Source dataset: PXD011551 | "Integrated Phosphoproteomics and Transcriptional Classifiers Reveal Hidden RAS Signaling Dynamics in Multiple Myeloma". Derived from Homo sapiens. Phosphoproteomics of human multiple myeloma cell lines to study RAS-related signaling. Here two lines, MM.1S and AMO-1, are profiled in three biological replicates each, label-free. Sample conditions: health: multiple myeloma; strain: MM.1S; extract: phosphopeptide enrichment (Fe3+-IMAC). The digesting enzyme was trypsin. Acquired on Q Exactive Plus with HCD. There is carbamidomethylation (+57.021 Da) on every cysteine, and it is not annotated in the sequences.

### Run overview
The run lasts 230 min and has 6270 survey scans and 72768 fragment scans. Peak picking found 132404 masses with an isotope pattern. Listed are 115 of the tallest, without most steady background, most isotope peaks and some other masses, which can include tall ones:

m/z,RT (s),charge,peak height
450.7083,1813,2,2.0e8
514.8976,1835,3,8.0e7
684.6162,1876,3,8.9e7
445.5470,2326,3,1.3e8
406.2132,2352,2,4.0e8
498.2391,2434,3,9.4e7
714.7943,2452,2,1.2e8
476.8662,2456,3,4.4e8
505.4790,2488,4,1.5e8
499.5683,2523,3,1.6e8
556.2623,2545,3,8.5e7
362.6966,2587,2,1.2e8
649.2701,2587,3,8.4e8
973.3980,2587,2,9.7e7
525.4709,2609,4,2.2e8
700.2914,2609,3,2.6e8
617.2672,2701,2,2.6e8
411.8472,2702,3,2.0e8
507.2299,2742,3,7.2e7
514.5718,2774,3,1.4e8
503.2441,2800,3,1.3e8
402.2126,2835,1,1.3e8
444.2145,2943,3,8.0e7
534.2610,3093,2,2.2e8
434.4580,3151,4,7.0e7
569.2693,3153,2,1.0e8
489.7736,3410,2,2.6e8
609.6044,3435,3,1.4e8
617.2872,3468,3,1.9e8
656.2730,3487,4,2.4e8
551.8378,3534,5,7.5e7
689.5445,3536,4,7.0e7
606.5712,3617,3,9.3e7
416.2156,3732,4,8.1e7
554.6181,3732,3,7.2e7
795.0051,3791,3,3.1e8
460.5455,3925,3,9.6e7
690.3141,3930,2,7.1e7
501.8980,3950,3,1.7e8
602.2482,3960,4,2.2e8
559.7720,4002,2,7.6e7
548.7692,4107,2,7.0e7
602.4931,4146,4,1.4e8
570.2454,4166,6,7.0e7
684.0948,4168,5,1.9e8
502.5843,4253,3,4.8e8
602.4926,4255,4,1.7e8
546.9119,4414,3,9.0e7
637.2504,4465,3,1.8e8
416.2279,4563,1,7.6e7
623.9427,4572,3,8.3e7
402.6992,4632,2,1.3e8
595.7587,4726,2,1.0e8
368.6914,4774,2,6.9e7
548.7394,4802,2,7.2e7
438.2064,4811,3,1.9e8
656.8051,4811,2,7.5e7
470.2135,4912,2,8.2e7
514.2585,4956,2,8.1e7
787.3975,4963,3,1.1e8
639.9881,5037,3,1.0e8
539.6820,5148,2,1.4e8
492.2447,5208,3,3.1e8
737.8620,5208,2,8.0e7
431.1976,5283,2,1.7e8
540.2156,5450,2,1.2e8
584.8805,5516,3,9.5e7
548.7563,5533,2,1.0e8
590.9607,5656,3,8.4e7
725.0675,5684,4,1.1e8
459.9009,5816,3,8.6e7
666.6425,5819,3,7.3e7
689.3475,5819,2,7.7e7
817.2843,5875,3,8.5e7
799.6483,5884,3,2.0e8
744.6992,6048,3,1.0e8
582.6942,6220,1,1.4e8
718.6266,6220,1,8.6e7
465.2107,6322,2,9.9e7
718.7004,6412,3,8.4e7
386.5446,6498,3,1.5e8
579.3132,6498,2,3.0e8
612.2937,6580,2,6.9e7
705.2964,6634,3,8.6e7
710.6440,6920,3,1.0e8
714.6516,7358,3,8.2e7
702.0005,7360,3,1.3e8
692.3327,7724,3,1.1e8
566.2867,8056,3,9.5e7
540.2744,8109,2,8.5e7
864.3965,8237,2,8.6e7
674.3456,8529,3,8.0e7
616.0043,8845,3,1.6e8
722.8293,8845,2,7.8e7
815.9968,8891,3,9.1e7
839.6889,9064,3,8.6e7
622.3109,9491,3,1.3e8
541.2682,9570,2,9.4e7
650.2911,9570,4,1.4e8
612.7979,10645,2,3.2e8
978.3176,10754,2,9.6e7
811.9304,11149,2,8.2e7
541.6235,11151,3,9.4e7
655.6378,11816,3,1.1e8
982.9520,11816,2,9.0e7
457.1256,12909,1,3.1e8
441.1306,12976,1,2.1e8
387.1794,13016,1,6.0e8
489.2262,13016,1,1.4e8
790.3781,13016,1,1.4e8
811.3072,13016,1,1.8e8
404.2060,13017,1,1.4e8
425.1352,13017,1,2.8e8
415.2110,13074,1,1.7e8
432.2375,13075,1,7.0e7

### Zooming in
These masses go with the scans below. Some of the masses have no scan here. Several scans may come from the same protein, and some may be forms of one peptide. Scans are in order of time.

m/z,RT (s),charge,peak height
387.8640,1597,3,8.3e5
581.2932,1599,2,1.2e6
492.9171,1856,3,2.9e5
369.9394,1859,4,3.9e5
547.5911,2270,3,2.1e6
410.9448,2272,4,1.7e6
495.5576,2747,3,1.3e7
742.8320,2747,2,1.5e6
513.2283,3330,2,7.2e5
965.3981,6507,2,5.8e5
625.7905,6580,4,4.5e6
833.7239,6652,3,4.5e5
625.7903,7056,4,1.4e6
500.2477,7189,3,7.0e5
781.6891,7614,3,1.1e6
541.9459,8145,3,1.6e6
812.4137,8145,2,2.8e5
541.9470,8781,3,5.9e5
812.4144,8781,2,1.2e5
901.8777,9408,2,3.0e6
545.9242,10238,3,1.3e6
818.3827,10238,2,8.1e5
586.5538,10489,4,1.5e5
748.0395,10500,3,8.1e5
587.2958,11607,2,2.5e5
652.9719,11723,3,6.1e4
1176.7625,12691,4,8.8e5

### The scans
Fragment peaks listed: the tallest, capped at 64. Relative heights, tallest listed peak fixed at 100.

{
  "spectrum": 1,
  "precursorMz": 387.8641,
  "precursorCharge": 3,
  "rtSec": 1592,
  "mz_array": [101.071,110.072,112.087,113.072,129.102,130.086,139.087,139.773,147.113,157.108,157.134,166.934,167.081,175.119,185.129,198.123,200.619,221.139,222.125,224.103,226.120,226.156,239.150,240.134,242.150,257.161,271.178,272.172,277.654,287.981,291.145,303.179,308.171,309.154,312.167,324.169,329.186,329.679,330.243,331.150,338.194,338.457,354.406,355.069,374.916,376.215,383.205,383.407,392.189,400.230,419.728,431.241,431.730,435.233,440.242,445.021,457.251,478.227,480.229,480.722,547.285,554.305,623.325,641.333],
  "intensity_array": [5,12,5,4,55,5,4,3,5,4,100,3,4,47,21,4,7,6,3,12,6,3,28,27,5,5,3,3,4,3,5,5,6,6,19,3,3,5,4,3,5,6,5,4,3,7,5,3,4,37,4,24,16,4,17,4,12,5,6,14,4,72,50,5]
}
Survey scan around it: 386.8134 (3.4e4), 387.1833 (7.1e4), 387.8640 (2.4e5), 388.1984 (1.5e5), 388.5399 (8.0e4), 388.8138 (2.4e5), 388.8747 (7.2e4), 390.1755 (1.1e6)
Match: ALQKS(ph)PGPQR (0.99)
Annotation:
immonium Q	101.071
immonium R-NH3	112.087
y1-H2O+	157.108
a2+	157.134
y1+	175.119
b2+	185.129
PQ-CO internal	198.123
y3++	200.619
PQ internal	226.120
LQ internal	242.150
QK internal	257.161
y5++	277.654
y2+	303.179
y6-H3PO4++	312.167
y7-H3PO4++	376.215
y3-NH3+	383.205
y3+	400.230
y8-H3PO4++	440.242
y4+	457.251
y8-H2O++	480.229
y8-NH3++	480.722
y5+	554.305
y6-H3PO4+	623.325

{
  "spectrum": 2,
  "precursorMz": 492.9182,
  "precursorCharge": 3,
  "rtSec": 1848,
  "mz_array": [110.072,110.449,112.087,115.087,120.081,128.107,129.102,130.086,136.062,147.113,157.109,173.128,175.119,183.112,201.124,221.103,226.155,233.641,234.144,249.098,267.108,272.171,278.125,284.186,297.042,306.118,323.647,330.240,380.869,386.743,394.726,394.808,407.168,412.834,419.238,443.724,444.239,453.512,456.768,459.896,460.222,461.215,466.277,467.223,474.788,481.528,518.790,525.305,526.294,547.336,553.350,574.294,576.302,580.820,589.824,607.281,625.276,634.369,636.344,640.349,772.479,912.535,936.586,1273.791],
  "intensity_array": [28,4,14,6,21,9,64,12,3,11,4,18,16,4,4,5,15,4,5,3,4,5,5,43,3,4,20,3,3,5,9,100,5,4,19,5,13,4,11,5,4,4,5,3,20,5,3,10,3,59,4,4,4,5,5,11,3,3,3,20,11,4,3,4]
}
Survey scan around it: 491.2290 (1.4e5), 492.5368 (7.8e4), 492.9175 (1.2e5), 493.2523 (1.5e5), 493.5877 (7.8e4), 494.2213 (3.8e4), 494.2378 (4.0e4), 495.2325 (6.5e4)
Match: VTEHGT(ph)PKPFRK (0.99)
Annotation:
immonium H	110.072
immonium R-NH3	112.087
immonium F	120.081
y1-H2O+	129.102
y1-NH3+	130.086
y1+	147.113
a2+	173.128
b2-H2O+	183.112
b2+	201.124
y6++	386.743
T(ph)PK internal	407.168
y8-H3PO4++	456.768
y11+++	459.896
b4+	467.223
y9-H3PO4++	525.305
y4+	547.336
y9++	574.294
y10-H3PO4++	589.824
b6-H3PO4+	607.281
y11-H3PO4++	640.349
y6+	772.479
y8-H3PO4+	912.535

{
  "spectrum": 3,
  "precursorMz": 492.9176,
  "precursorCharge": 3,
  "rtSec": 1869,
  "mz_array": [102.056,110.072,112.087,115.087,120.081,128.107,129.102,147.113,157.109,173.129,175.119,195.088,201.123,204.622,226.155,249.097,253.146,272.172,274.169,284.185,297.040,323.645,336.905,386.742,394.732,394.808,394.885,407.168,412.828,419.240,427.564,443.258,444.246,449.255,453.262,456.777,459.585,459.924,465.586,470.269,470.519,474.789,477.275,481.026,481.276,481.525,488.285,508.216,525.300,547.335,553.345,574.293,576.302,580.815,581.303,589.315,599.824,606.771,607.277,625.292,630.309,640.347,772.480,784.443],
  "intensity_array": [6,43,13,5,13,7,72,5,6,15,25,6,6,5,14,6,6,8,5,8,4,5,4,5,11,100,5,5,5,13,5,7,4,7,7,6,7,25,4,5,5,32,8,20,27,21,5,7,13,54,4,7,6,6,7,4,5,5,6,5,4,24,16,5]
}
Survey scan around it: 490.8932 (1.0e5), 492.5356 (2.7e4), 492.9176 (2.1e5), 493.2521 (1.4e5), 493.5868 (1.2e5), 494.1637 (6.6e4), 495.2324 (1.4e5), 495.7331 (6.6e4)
The same precursor as scan 2 and at about the same time. The peaks in common include that scan's b2+, y1+, y4+, y6+, y6++ and y9++.
Match: VTEHGT(ph)PKPFRK (0.99)
Annotation:
immonium E	102.056
immonium H	110.072
immonium R-NH3	112.087
immonium F	120.081
y1-H2O+	129.102
y1+	147.113
a2+	173.129
b2+	201.123
y4++	274.169
y6++	386.742
T(ph)PK internal	407.168
y8-H3PO4++	456.777
y9-H3PO4++	525.300
y4+	547.335
y9++	574.293
b6-H3PO4+	607.277
y10-NH3++	630.309
y11-H3PO4++	640.347
y6+	772.480

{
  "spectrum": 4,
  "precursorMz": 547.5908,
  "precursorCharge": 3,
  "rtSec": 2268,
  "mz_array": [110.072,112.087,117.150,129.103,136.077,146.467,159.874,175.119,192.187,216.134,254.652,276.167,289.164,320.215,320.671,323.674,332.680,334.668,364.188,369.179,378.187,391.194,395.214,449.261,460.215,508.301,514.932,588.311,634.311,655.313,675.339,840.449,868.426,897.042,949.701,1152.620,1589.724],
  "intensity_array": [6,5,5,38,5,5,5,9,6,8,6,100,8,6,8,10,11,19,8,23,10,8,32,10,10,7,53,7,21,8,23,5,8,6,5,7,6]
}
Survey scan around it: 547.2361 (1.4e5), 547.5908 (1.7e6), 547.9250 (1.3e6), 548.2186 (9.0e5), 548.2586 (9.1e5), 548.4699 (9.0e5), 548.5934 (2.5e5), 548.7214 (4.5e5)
Match: RTHLCSLSKS(ph)DTR (0.90)
Annotation:
immonium H	110.072
immonium R-NH3	112.087
y1+	175.119
SK internal	216.134
b4++	254.652
y2+	276.167
b5++	334.668
b6-H2O++	369.179
b6++	378.187
y3+	391.194
b3+	395.214
y4-H3PO4+	460.215
b4+	508.301
parent-H3PO4+++	514.932
y5-H3PO4+	588.311
b11-H3PO4++	634.311
y6-H3PO4+	675.339

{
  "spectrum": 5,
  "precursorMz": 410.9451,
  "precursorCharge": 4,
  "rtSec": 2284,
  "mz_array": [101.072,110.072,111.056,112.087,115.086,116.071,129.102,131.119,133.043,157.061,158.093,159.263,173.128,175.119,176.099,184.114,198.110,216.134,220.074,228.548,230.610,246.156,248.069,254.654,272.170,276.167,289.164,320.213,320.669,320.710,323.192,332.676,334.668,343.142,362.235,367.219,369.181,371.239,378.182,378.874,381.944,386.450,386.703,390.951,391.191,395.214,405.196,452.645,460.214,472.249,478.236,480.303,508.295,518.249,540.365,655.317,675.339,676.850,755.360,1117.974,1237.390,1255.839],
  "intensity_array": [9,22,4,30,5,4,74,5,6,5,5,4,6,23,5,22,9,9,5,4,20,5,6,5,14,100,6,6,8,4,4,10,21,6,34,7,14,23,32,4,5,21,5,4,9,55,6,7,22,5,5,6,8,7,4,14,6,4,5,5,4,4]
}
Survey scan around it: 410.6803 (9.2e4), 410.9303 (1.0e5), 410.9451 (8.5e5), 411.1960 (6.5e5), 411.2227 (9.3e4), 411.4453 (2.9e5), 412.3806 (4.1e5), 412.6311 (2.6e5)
Same neutral mass as scan 4, in a different charge state and at about the same time. Recurring here: scan 4's b3+, b4+, b4++, b5++, b6++, y1+, y2+ and y3+.
Match: RTHLCSLSKS(ph)DTR (0.98)
Annotation:
immonium H	110.072
immonium R-NH3	112.087
immonium C(cam)	133.043
y1-NH3+	158.093
y1+	175.119
b3++	198.110
SK internal	216.134
CS-CO internal	220.074
y4-H3PO4++	230.610
CS internal	248.069
b4++	254.654
y2+	276.167
b5++	334.668
a3+	367.219
b6-H2O++	369.181
b6++	378.182
parent-H3PO4++++	386.450
parent-H3PO4++++ M+1	386.703
y3+	391.191
b3+	395.214
y4-H3PO4+	460.214
b8++	478.236
a4+	480.303
b4+	508.295
y9-H3PO4++	518.249
y6-H3PO4+	675.339
b6+	755.360

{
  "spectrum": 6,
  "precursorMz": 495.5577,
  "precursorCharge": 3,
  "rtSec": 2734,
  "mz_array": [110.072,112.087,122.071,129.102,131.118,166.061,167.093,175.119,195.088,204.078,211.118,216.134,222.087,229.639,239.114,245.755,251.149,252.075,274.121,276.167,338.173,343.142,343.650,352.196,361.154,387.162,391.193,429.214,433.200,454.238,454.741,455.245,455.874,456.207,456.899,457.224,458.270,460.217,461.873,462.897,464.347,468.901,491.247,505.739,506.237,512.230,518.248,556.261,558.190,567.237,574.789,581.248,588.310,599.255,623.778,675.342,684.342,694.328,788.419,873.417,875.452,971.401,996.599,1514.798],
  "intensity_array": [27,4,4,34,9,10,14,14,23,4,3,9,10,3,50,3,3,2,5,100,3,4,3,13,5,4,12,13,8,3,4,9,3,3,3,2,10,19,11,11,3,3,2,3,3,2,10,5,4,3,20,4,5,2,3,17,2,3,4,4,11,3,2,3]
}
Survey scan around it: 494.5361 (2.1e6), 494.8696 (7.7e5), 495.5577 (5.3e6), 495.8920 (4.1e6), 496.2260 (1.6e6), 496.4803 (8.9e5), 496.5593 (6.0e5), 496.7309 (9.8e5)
Compared with scan 4, the neutral mass is about 156.10 Da lighter. Shared peaks include that scan's y1+, y2+ and y3+. Moved by the same mass: that scan's b3+ to 239.114 (b2+ here), b4+ to 352.196 (b3+ here).
Match: THLCSLSKS(ph)DTR (0.99)
Annotation:
immonium H	110.072
immonium R-NH3	112.087
y1+	175.119
a2+	211.118
SK internal	216.134
b2+	239.114
HL internal	251.149
LC internal	274.121
y2+	276.167
y6-H3PO4++	338.173
LCS-H2O internal	343.142
y5++	343.650
b3+	352.196
LCS internal	361.154
y6++	387.162
y3+	391.193
y4-H3PO4+	460.217
y11+++	461.873
parent-H3PO4+++	462.897
b4+	512.230
y9-H3PO4++	518.248
b10-H3PO4++	556.261
y4+	558.190
y9++	567.237
y10-H3PO4++	574.789
b5-H2O+	581.248
y5-H3PO4+	588.310
b5+	599.255
y10++	623.778
y6-H3PO4+	675.342
b6-H2O+	694.328
y7-H3PO4+	788.419
y8-H3PO4+	875.452

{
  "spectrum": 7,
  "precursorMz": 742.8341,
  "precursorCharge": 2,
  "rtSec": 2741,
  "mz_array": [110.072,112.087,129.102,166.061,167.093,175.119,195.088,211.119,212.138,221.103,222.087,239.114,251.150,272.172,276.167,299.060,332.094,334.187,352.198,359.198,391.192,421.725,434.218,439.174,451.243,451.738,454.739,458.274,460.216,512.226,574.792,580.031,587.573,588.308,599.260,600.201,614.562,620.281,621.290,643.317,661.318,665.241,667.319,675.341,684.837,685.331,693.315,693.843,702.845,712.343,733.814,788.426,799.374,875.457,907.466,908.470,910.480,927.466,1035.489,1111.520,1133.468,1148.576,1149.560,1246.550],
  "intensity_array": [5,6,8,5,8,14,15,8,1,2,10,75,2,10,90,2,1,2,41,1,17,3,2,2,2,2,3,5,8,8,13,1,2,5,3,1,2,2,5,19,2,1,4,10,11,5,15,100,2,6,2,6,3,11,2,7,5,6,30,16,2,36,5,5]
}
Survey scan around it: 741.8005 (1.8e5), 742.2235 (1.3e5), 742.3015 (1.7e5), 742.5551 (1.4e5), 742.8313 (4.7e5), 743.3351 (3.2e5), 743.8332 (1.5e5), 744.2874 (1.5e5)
The same neutral mass as scan 6, at another charge and at about the same time. Recurring here: that scan's b2+, b3+, b4+, b5+, y1+, y2+ and y3+.
Match: THLCSLSKS(ph)DTR (0.99)
Annotation:
immonium H	110.072
immonium R-NH3	112.087
y1+	175.119
a2+	211.119
b2-H2O+	221.103
b2+	239.114
HL internal	251.150
y2+	276.167
b3-H2O+	334.187
b3+	352.198
y3+	391.192
y4-H3PO4+	460.216
b4+	512.226
y10-H3PO4++	574.792
y5-H3PO4+	588.308
b5+	599.260
y11-H3PO4++	643.317
y6-H3PO4+	675.341
parent-H3PO4++	693.843
b6+	712.343
y7-H3PO4+	788.426
b7+	799.374
y8-H3PO4+	875.457
b8+	927.466
y9-H3PO4+	1035.489
b10-H3PO4+	1111.520
y9+	1133.468
y10-H3PO4+	1148.576
y10+	1246.550

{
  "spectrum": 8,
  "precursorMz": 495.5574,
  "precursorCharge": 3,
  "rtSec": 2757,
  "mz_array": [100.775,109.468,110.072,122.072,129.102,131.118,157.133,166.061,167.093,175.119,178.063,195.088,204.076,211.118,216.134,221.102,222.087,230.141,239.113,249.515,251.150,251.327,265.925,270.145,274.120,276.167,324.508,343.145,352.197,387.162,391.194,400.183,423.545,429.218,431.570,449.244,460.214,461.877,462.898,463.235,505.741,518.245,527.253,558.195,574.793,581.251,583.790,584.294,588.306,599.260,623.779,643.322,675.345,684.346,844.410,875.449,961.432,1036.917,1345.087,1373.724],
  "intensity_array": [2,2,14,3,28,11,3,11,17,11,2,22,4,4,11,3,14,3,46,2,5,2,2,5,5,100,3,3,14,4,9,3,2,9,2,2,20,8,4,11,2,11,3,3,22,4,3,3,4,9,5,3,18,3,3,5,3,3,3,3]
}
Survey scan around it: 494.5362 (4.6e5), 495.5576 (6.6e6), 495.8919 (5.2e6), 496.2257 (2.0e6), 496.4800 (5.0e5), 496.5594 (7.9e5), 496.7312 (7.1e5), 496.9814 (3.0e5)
The same precursor as scan 6 and at about the same time. The peaks in common include that scan's b5+, y1+, y2+, y3+, y4+, y6++, y10++ and y11+++.
Match: THLCSLSKS(ph)DTR (0.99)
Annotation:
immonium H	110.072
y1+	175.119
a2+	211.118
SK internal	216.134
b2-H2O+	221.102
b2+	239.113
HL internal	251.150
LC internal	274.120
y2+	276.167
b3+	352.197
y6++	387.162
y3+	391.194
y4-H3PO4+	460.214
y11+++	461.877
parent-H3PO4+++	462.898
y9-H3PO4++	518.245
y4+	558.195
y10-H3PO4++	574.793
b5-H2O+	581.251
y5-H3PO4+	588.306
b5+	599.260
y10++	623.779
y11-H3PO4++	643.322
y6-H3PO4+	675.345
y8-H3PO4+	875.449

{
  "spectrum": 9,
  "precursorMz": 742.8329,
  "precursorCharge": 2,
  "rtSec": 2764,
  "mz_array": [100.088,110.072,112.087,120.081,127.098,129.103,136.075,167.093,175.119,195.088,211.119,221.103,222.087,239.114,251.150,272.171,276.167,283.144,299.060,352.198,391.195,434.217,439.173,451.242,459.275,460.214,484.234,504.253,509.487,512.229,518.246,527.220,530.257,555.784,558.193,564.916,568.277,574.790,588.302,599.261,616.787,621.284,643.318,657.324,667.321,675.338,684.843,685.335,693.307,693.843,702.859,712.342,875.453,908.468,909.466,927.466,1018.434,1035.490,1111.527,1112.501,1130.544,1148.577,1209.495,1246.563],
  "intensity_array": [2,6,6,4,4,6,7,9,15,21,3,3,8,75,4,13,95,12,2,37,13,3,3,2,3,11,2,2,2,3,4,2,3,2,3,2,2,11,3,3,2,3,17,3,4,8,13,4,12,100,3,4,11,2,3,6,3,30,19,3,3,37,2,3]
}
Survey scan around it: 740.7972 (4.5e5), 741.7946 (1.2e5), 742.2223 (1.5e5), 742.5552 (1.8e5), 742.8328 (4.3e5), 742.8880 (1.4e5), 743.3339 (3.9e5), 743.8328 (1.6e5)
The same neutral mass as scan 6, in a different charge state and at about the same time. Shared peaks include scan 6's b2+, b3+, b4+, b5+, y1+, y2+, y3+ and y4+.
Match: THLCSLSKS(ph)DTR (0.99)
Annotation:
immonium H	110.072
immonium R-NH3	112.087
y1+	175.119
a2+	211.119
b2-H2O+	221.103
b2+	239.114
HL internal	251.150
y2+	276.167
b3+	352.198
y3+	391.195
y4-H3PO4+	460.214
a4+	484.234
b4+	512.229
y9-H3PO4++	518.246
y4+	558.193
y10-H3PO4++	574.790
b5+	599.261
y11-H3PO4++	643.318
y6-H3PO4+	675.338
parent-H3PO4++	693.843
b6+	712.342
y8-H3PO4+	875.453
b8-H2O+	909.466
b8+	927.466
y9-H3PO4+	1035.490
b10-H3PO4+	1111.527
y10-H3PO4+	1148.577
b10+	1209.495

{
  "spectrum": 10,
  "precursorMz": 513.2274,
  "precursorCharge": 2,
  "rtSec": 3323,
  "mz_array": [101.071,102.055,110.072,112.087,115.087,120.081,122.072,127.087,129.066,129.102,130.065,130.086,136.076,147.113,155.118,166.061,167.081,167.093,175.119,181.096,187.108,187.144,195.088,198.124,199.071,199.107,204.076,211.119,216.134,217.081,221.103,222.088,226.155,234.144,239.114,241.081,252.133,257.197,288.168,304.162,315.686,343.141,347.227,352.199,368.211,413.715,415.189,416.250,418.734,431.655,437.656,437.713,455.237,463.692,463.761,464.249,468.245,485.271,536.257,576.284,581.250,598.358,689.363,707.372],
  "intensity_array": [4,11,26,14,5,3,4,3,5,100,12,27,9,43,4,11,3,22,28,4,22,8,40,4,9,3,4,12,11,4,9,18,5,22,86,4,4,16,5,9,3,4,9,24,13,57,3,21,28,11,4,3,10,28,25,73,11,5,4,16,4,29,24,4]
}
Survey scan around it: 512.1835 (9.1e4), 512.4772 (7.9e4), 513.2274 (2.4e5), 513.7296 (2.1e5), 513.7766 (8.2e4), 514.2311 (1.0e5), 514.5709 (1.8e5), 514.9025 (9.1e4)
Match: THLCS(ph)LSK (0.99)
Annotation:
immonium H	110.072
y1-H2O+	129.102
y1-NH3+	130.086
y1+	147.113
a2+	211.119
y2-H2O+	216.134
b2-H2O+	221.103
y2+	234.144
b2+	239.114
y3+	347.227
b3+	352.199
y7-H3PO4++	413.715
y4-H3PO4+	416.250
y5-H3PO4+	576.284
b5-H3PO4+	581.250
y6-H3PO4+	689.363

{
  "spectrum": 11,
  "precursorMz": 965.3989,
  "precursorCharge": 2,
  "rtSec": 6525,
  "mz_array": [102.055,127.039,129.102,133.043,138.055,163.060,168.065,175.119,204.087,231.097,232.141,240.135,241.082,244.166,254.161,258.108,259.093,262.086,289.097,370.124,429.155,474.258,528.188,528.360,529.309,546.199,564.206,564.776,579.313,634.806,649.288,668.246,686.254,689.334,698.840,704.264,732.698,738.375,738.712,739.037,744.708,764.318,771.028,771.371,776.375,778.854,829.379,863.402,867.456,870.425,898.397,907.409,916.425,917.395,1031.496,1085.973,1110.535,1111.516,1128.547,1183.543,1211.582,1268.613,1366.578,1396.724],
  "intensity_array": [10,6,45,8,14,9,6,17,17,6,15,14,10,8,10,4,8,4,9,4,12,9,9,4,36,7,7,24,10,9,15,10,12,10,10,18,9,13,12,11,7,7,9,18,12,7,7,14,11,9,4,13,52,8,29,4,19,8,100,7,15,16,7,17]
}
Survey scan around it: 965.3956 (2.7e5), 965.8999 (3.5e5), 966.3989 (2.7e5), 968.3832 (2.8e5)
Match: SSTCGAGT(ph)PPASSCPSLGR (0.99)
Annotation:
immonium C(cam)	133.043
y1+	175.119
y2+	232.141
b3-H2O+	258.108
TC internal	262.086
CGA internal	289.097
y5+	529.309
b6-H2O+	546.199
b6+	564.206
y11++	564.776
y13-H3PO4++	634.806
y6+	689.334
y15-H3PO4++	698.840
b8-H3PO4+	704.264
y7+	776.375
y16-H3PO4++	778.854
y17-H3PO4++	829.379
y8+	863.402
y10+	1031.496
y11-H2O+	1110.535
y11-NH3+	1111.516
y11+	1128.547
y12-H3PO4+	1211.582
y13-H3PO4+	1268.613
y13+	1366.578

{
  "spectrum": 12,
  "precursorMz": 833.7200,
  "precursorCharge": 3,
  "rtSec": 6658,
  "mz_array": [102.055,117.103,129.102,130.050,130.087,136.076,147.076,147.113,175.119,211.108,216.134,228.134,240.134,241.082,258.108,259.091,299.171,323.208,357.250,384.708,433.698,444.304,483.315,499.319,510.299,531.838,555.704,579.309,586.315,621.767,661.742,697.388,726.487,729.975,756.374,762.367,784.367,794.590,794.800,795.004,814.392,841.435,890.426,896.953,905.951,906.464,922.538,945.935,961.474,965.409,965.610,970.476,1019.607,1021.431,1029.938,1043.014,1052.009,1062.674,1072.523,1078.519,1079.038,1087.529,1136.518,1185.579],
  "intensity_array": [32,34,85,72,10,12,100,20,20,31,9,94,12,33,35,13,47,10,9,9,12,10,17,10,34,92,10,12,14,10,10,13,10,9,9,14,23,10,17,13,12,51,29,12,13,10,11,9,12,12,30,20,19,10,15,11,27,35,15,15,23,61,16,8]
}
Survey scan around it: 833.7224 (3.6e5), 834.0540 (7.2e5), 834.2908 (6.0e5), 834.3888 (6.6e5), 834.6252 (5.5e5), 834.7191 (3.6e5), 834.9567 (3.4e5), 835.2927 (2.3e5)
Match: VQAYEEPSVASS(ph)PNGKESDLRR (0.55); VQAYEEPS(ph)VASSPNGKESDLRR (0.20); VQAYEEPSVAS(ph)SPNGKESDLRR (0.15); something else (0.10)
Annotation, taking the likeliest candidate:
immonium E	102.055
immonium Y	136.076
y1+	175.119
b2-NH3+	211.108
b2+	228.134
b3+	299.171
y3+	444.304
y10++	586.315
y16-H3PO4++	841.435
y16++	890.426
y17-H3PO4++	905.951
y17-H2O++	945.935
y18-H3PO4++	970.476
y19-H3PO4++	1052.009
y20-H3PO4++	1087.529
y20++	1136.518

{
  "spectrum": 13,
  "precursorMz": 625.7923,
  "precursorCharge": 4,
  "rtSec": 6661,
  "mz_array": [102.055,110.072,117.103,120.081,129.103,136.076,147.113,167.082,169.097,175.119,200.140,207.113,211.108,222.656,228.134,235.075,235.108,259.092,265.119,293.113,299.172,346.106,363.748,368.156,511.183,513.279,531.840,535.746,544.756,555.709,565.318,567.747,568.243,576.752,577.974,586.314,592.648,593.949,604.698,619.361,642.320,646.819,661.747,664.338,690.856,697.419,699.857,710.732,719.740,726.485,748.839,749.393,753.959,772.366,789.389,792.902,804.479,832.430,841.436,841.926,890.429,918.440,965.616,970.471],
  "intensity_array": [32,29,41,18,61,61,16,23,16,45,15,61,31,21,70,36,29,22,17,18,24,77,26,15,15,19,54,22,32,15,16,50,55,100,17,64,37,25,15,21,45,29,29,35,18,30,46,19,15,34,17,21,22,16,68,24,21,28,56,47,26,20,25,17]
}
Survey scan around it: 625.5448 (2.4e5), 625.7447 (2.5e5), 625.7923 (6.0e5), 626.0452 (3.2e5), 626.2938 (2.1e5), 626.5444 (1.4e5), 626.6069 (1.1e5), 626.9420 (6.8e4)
Match: VQAYEEPSVASS(ph)PNGKESDLRR selected as M+1 (0.70); VQAYEEPSVAS(ph)SPNGKESDLRR selected as M+1 (0.25)
Annotation, taking the likeliest candidate:
immonium E	102.055
immonium Y	136.076
y1+	175.119
a2+	200.140
b2-NH3+	211.108
y3++	222.656
b2+	228.134
b3+	299.172
y10++	586.314
y16+++	593.949
y12-H3PO4++	664.338
y13-H3PO4++	699.857
y13++	748.839
y14-H3PO4++	749.393
y14-H2O++	789.389
y15-H3PO4++	792.902
y16-H3PO4++	841.436
y16++	890.429
y18-H3PO4++	970.471

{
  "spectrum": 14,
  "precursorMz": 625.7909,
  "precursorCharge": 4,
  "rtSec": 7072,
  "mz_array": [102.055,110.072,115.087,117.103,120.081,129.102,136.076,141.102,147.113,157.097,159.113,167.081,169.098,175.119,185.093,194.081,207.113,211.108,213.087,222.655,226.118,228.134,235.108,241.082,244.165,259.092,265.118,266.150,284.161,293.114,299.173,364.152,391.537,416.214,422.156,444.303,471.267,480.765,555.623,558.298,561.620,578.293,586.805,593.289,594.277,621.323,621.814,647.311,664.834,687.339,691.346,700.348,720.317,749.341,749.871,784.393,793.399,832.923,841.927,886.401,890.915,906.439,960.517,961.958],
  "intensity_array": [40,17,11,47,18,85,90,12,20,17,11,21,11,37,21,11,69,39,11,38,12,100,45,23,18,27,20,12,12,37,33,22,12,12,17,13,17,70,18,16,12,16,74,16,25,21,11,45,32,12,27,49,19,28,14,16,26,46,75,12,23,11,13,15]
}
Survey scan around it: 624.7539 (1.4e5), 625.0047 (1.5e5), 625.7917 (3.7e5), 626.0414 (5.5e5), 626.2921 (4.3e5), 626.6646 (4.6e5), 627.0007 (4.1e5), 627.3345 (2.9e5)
Match: VQAYEEPS(ph)VASSPN(deam)GKESDLRR (0.65); something else (0.35)
Annotation:
immonium E	102.055
immonium Y	136.076
SP-CO internal	157.097
SP-H2O internal	167.081
y1+	175.119
SP internal	185.093
AY-CO internal	207.113
b2-NH3+	211.108
PN(deam) internal	213.087
y3++	222.655
b2+	228.134
AY internal	235.108
EE-H2O internal	241.082
EE internal	259.092
YE-CO internal	265.118
YE internal	293.114
b3+	299.173
AYE internal	364.152
y10+++	391.537
YEE internal	422.156
y3+	444.303
y8++	480.765
y10-NH3++	578.293
y10++	586.805
y16+++	594.277
y12-H2O++	664.834
y13-H2O++	700.348
b6+	720.317
y15-H3PO4++	793.399
y16-H3PO4++	841.927
b8-H3PO4+	886.401
y16++	890.915
y17-H3PO4++	906.439
y8+	960.517

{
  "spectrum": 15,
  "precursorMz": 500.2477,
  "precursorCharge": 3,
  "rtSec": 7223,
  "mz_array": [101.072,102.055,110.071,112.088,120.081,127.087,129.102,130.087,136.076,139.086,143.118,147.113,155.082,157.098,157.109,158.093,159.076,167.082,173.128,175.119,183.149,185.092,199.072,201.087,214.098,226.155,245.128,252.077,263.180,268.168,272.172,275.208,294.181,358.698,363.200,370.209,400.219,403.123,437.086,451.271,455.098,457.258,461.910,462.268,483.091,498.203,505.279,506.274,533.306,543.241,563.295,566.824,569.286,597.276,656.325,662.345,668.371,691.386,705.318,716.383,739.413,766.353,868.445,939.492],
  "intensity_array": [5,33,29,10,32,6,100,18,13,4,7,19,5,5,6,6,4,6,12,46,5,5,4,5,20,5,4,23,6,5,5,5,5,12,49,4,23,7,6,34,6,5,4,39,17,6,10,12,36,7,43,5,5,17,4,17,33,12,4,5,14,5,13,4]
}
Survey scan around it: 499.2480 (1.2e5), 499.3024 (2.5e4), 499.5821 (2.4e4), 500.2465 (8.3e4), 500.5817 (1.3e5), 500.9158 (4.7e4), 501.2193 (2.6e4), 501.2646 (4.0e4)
Match: RLLS(ph)TDAEAVSTR (0.65); RLLST(ph)DAEAVSTR (0.35)
Annotation, taking the likeliest candidate:
immonium E	102.055
immonium R-NH3	112.088
b2-NH3++	127.087
y1-H2O+	157.109
y1-NH3+	158.093
y1+	175.119
y3+	363.200
b7-H3PO4++	370.209
y4+	462.268
y5+	533.306
b11-H3PO4++	563.295
y6+	662.345
b6-H3PO4+	668.371
b7-H3PO4+	739.413
b6+	766.353
b8-H3PO4+	868.445
b9-H3PO4+	939.492

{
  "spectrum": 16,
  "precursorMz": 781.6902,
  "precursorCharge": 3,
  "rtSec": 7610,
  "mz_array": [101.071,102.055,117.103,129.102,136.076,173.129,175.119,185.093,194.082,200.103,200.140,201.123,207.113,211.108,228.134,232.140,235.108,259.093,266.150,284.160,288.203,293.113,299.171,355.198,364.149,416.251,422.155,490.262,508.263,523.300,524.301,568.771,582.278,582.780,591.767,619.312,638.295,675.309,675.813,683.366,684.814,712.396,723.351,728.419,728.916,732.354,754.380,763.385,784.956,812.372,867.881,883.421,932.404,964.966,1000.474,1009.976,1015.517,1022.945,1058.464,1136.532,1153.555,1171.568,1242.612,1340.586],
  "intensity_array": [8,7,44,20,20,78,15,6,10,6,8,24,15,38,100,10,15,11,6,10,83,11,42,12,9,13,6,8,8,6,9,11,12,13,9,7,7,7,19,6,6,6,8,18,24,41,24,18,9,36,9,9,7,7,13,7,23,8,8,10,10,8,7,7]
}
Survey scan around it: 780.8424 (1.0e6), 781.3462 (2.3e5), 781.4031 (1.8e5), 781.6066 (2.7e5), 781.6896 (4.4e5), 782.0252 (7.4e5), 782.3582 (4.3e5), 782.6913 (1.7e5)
Match: VQAYEEPSVASS(ph)PNGKESDLR (0.90); VQAYEEPSVAS(ph)SPNGKESDLR (0.05)
Annotation, taking the likeliest candidate:
immonium Q	101.071
immonium E	102.055
immonium Y	136.076
y1+	175.119
PS internal	185.093
QA internal	200.103
a2+	200.140
AY-CO internal	207.113
b2-NH3+	211.108
b2+	228.134
AY internal	235.108
EE internal	259.093
PSV-H2O internal	266.150
PSV internal	284.160
y2+	288.203
YE internal	293.113
b3+	299.171
PSVA internal	355.198
AYE internal	364.149
YEE internal	422.155
y4+	490.262
y9++	508.263
y10++	591.767
y15-H3PO4++	763.385
y15++	812.372
y16-H2O++	867.881
y17-H2O++	932.404
y9+	1015.517
y18++	1022.945
y19++	1058.464
y11-H3PO4+	1171.568
y12-H3PO4+	1242.612
y12+	1340.586

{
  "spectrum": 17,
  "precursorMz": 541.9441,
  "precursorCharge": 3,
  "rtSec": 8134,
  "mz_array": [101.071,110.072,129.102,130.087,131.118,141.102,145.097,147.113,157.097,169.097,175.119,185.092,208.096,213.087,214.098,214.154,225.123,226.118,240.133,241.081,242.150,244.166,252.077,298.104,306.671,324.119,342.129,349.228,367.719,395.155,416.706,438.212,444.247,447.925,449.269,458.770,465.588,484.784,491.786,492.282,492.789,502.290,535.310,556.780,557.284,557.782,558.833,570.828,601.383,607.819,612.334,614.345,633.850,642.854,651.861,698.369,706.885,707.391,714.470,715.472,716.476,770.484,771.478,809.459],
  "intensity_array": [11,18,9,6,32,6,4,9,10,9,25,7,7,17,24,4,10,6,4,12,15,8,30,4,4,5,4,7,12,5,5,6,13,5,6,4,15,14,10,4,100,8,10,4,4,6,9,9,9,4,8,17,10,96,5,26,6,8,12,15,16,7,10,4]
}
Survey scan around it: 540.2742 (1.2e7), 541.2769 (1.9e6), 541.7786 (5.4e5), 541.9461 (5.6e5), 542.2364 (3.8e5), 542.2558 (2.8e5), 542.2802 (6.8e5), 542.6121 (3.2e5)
Match: LQGSATAAEAS(ph)LLRR (0.99)
Annotation:
immonium Q	101.071
y1+	175.119
a2+	214.154
b2-NH3+	225.123
b2+	242.150
y6-H3PO4++	349.228
y8-H3PO4++	449.269
y9-H3PO4++	484.784
y10-H3PO4++	535.310
y11-H3PO4++	570.828
y12-H3PO4++	614.345
y13-H3PO4++	642.854
y14-H3PO4++	706.885
y14-H3PO4++ M+1	707.391

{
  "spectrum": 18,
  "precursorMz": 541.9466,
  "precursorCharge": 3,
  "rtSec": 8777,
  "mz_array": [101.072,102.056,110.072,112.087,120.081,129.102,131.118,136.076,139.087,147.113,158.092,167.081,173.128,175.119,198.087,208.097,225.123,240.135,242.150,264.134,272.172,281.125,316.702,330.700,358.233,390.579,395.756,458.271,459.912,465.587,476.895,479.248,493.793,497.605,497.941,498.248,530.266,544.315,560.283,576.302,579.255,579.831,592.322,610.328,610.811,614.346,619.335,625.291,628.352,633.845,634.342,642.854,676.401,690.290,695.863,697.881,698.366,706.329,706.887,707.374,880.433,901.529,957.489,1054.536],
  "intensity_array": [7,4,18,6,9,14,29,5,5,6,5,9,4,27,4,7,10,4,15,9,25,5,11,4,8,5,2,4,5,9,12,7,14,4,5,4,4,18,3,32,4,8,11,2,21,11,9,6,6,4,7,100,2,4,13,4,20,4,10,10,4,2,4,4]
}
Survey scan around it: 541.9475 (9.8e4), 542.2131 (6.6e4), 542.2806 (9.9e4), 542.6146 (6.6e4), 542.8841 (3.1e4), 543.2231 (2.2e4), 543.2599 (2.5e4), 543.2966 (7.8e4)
Match: LQGS(ph)ATAAEASLLRR (0.99)
Annotation:
immonium Q	101.072
immonium E	102.056
immonium R-NH3	112.087
y1-NH3+	158.092
y1+	175.119
b2-NH3+	225.123
b2+	242.150
y6++	358.233
y8++	458.271
y9++	493.793
y10++	544.315
y11++	579.831
y12-H3PO4++	614.346
y13-H3PO4++	642.854
y14-H3PO4++	706.887

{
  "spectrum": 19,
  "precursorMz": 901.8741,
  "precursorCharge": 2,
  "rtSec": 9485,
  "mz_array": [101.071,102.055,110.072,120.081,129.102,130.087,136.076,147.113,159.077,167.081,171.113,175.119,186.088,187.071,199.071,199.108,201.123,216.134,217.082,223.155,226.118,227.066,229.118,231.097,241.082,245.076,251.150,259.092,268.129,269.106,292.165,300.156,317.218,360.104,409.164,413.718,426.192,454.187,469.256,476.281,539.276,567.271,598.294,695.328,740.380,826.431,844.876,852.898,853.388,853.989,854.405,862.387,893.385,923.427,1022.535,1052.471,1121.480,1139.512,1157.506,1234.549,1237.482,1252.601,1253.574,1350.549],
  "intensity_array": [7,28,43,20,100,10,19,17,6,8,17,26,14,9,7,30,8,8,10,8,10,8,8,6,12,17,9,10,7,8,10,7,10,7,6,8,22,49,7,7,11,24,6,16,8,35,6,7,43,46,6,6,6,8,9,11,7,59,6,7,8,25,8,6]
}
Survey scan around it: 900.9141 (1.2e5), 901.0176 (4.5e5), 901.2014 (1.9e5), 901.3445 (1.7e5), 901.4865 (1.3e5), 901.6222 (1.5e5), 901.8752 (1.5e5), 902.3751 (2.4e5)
Match: none found

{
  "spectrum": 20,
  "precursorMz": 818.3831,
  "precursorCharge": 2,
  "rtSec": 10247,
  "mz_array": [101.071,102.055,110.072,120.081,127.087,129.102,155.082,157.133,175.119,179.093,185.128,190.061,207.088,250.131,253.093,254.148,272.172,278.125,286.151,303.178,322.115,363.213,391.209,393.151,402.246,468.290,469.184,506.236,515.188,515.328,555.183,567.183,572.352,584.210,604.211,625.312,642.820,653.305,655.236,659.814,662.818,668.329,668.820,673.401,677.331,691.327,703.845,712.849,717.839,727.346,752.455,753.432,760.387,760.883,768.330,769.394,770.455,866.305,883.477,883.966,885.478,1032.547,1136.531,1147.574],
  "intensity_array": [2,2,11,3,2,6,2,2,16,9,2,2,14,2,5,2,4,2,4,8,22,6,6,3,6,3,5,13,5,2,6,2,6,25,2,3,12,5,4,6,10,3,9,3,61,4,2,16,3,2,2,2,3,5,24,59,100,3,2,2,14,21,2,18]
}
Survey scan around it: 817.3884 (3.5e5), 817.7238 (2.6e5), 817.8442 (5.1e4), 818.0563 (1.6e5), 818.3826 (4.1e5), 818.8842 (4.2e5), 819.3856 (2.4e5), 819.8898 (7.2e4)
Match: IAS(ph)HDFDPTGLVQR (0.99)
Annotation:
immonium Q	101.071
immonium H	110.072
immonium F	120.081
a2+	157.133
y1+	175.119
b2+	185.128
HD internal	253.093
b3-H3PO4+	254.148
y2-NH3+	286.151
y2+	303.178
b4-H3PO4+	391.209
y3+	402.246
b5-H3PO4+	506.236
HDFD internal	515.188
y4+	515.328
y5+	572.352
b5+	604.211
y11++	642.820
b6-H3PO4+	653.305
y6+	673.401
y12-H3PO4++	677.331
y13-H3PO4++	712.849
y7-NH3+	753.432
b7-H3PO4+	768.330
parent-H3PO4++	769.394
y7+	770.455
b7+	866.305
y8+	885.478
y9+	1032.547
b11-H3PO4+	1136.531
y10+	1147.574

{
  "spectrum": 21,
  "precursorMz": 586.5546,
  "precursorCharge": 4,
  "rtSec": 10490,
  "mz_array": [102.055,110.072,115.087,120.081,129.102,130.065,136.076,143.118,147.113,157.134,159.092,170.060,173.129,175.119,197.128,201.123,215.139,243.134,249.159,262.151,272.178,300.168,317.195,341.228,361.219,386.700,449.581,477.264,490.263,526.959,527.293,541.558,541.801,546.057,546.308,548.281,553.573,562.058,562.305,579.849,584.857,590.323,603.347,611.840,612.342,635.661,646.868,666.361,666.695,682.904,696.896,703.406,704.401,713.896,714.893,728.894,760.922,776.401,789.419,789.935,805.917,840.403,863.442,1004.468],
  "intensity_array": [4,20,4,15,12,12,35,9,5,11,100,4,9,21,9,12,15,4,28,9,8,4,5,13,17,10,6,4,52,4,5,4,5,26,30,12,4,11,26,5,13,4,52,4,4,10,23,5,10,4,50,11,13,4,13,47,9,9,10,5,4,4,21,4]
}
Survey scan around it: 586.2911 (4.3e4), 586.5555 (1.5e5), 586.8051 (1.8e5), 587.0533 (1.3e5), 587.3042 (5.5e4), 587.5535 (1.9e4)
Match: ALRPAS(ph)M(ox)DLLRPHWLEVSR (0.90)
Annotation:
immonium E	102.055
immonium H	110.072
a2+	157.134
immonium W	159.092
y1+	175.119
LE-CO internal	215.139
LE internal	243.134
y2+	262.151
WL-CO internal	272.178
WL internal	300.168
b3+	341.228
y3+	361.219
y6-NH3++	386.700
y4+	490.263
parent-H3PO4++++	562.058
parent-H3PO4++++ M+1	562.305
y9++	590.323
y5+	603.347
b11-H3PO4++	611.840
b11-H3PO4++ M+1	612.342
y10++	646.868
y11++	703.406
b13-H3PO4++	728.894
y12++	760.922
y6+	789.419
b8-H3PO4+	840.403

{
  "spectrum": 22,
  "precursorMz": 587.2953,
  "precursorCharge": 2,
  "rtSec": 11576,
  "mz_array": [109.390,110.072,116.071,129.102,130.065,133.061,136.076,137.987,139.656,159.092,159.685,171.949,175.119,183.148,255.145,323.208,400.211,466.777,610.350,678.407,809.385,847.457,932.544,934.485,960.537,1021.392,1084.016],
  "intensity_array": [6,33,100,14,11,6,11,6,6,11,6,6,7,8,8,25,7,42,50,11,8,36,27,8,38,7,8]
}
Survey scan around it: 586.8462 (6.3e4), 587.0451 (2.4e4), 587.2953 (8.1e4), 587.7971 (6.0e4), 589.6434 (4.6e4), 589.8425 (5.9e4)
Match: GWRPLPAS(ph)LP (0.90)
Annotation:
y1+	116.071
immonium W	159.092
b3+	400.211
b5+	610.350
b8-H3PO4+	847.457
b9-H3PO4+	960.537

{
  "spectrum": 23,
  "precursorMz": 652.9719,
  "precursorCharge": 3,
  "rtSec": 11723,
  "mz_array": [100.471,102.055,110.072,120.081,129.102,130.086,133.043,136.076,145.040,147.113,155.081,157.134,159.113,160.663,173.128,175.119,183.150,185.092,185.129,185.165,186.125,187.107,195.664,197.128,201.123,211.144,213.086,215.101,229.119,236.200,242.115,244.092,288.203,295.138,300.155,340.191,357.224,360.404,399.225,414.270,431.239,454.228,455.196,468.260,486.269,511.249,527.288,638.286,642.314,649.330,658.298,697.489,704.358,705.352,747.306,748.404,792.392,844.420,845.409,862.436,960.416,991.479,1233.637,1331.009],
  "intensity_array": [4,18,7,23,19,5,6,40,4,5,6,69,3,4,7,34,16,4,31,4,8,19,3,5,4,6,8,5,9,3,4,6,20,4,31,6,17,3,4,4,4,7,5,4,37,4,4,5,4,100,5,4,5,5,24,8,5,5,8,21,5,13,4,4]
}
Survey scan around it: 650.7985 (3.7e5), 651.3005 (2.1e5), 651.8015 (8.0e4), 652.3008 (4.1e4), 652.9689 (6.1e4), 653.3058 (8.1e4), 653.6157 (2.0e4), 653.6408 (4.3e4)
Match: ALDVDSGPLENVYES(ph)IR (0.99)
Annotation:
immonium E	102.055
immonium Y	136.076
GP internal	155.081
a2+	157.134
y1+	175.119
PL-CO internal	183.150
b2+	185.129
DV-CO internal	187.107
LD-CO internal	201.123
PL internal	211.144
DV internal	215.101
LD internal	229.119
SGP internal	242.115
EN internal	244.092
y2+	288.203
b3+	300.155
y3-H3PO4+	357.224
b4+	399.225
PLEN internal	454.228
y3+	455.196
y4-H3PO4+	486.269
y5-H3PO4+	649.330
b7+	658.298
y5+	747.306
y6-H3PO4+	748.404
y7-H3PO4+	862.436
y7+	960.416
y8-H3PO4+	991.479

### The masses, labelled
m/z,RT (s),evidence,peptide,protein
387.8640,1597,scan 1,ALQKS(ph)PGPQR,BRAF
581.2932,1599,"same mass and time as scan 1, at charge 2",ALQKS(ph)PGPQR,BRAF
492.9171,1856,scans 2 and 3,VTEHGT(ph)PKPFRK,ARHGEF12
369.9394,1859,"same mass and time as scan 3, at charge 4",VTEHGT(ph)PKPFRK,ARHGEF12
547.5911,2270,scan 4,RTHLCSLSKS(ph)DTR,LIME1
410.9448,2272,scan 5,RTHLCSLSKS(ph)DTR,LIME1
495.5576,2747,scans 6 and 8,THLCSLSKS(ph)DTR,LIME1
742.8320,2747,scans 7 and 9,THLCSLSKS(ph)DTR,LIME1
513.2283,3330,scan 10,THLCS(ph)LSK,LIME1
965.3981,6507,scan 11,SSTCGAGT(ph)PPASSCPSLGR,LIME1
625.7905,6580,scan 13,VQAYEEPSVASS(ph)PNGKESDLRR selected as M+1 (site uncertain),POP1
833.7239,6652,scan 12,VQAYEEPSVASS(ph)PNGKESDLRR (site uncertain),POP1
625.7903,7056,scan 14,VQAYEEPS(ph)VASSPN(deam)GKESDLRR (uncertain),"POP1, if the peptide is right"
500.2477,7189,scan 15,RLLS(ph)TDAEAVSTR (site uncertain),TAF7
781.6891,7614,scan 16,VQAYEEPSVASS(ph)PNGKESDLR (site uncertain),POP1
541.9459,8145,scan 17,LQGSATAAEAS(ph)LLRR,LIME1
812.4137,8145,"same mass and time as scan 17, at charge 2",LQGSATAAEAS(ph)LLRR,LIME1
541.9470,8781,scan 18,LQGS(ph)ATAAEASLLRR,LIME1
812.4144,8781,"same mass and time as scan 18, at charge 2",LQGS(ph)ATAAEASLLRR,LIME1
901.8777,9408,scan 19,unknown,-
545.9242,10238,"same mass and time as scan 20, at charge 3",IAS(ph)HDFDPTGLVQR,a variant or close relative of ARHGEF12
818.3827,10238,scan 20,IAS(ph)HDFDPTGLVQR,a variant or close relative of ARHGEF12
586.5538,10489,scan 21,ALRPAS(ph)M(ox)DLLRPHWLEVSR,LIME1
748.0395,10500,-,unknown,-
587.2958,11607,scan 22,GWRPLPAS(ph)LP,LIME1
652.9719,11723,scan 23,ALDVDSGPLENVYES(ph)IR,LIME1
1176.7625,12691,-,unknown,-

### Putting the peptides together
- Scans 2, 3 and 20: 2 peptides of Rho guanine nucleotide exchange factor 12 (ARHGEF12, Q9NZN5) or of its close relatives.
- Scans 4, 5, 6, 7, 8, 9, 10, 11, 17, 18, 21, 22 and 23: 8 peptides of Lck-interacting transmembrane adapter 1 (LIME1, Q9H400). These scans cover residues 51-77, 90-108, 242-258 and 267-295 of its 295 residues.
- Scans 12, 13 and 16: 2 peptides of Ribonucleases P/MRP protein subunit POP1 (POP1, Q99575). These scans cover residues 719-740 of its 1024 residues. Scan 14 may belong here too.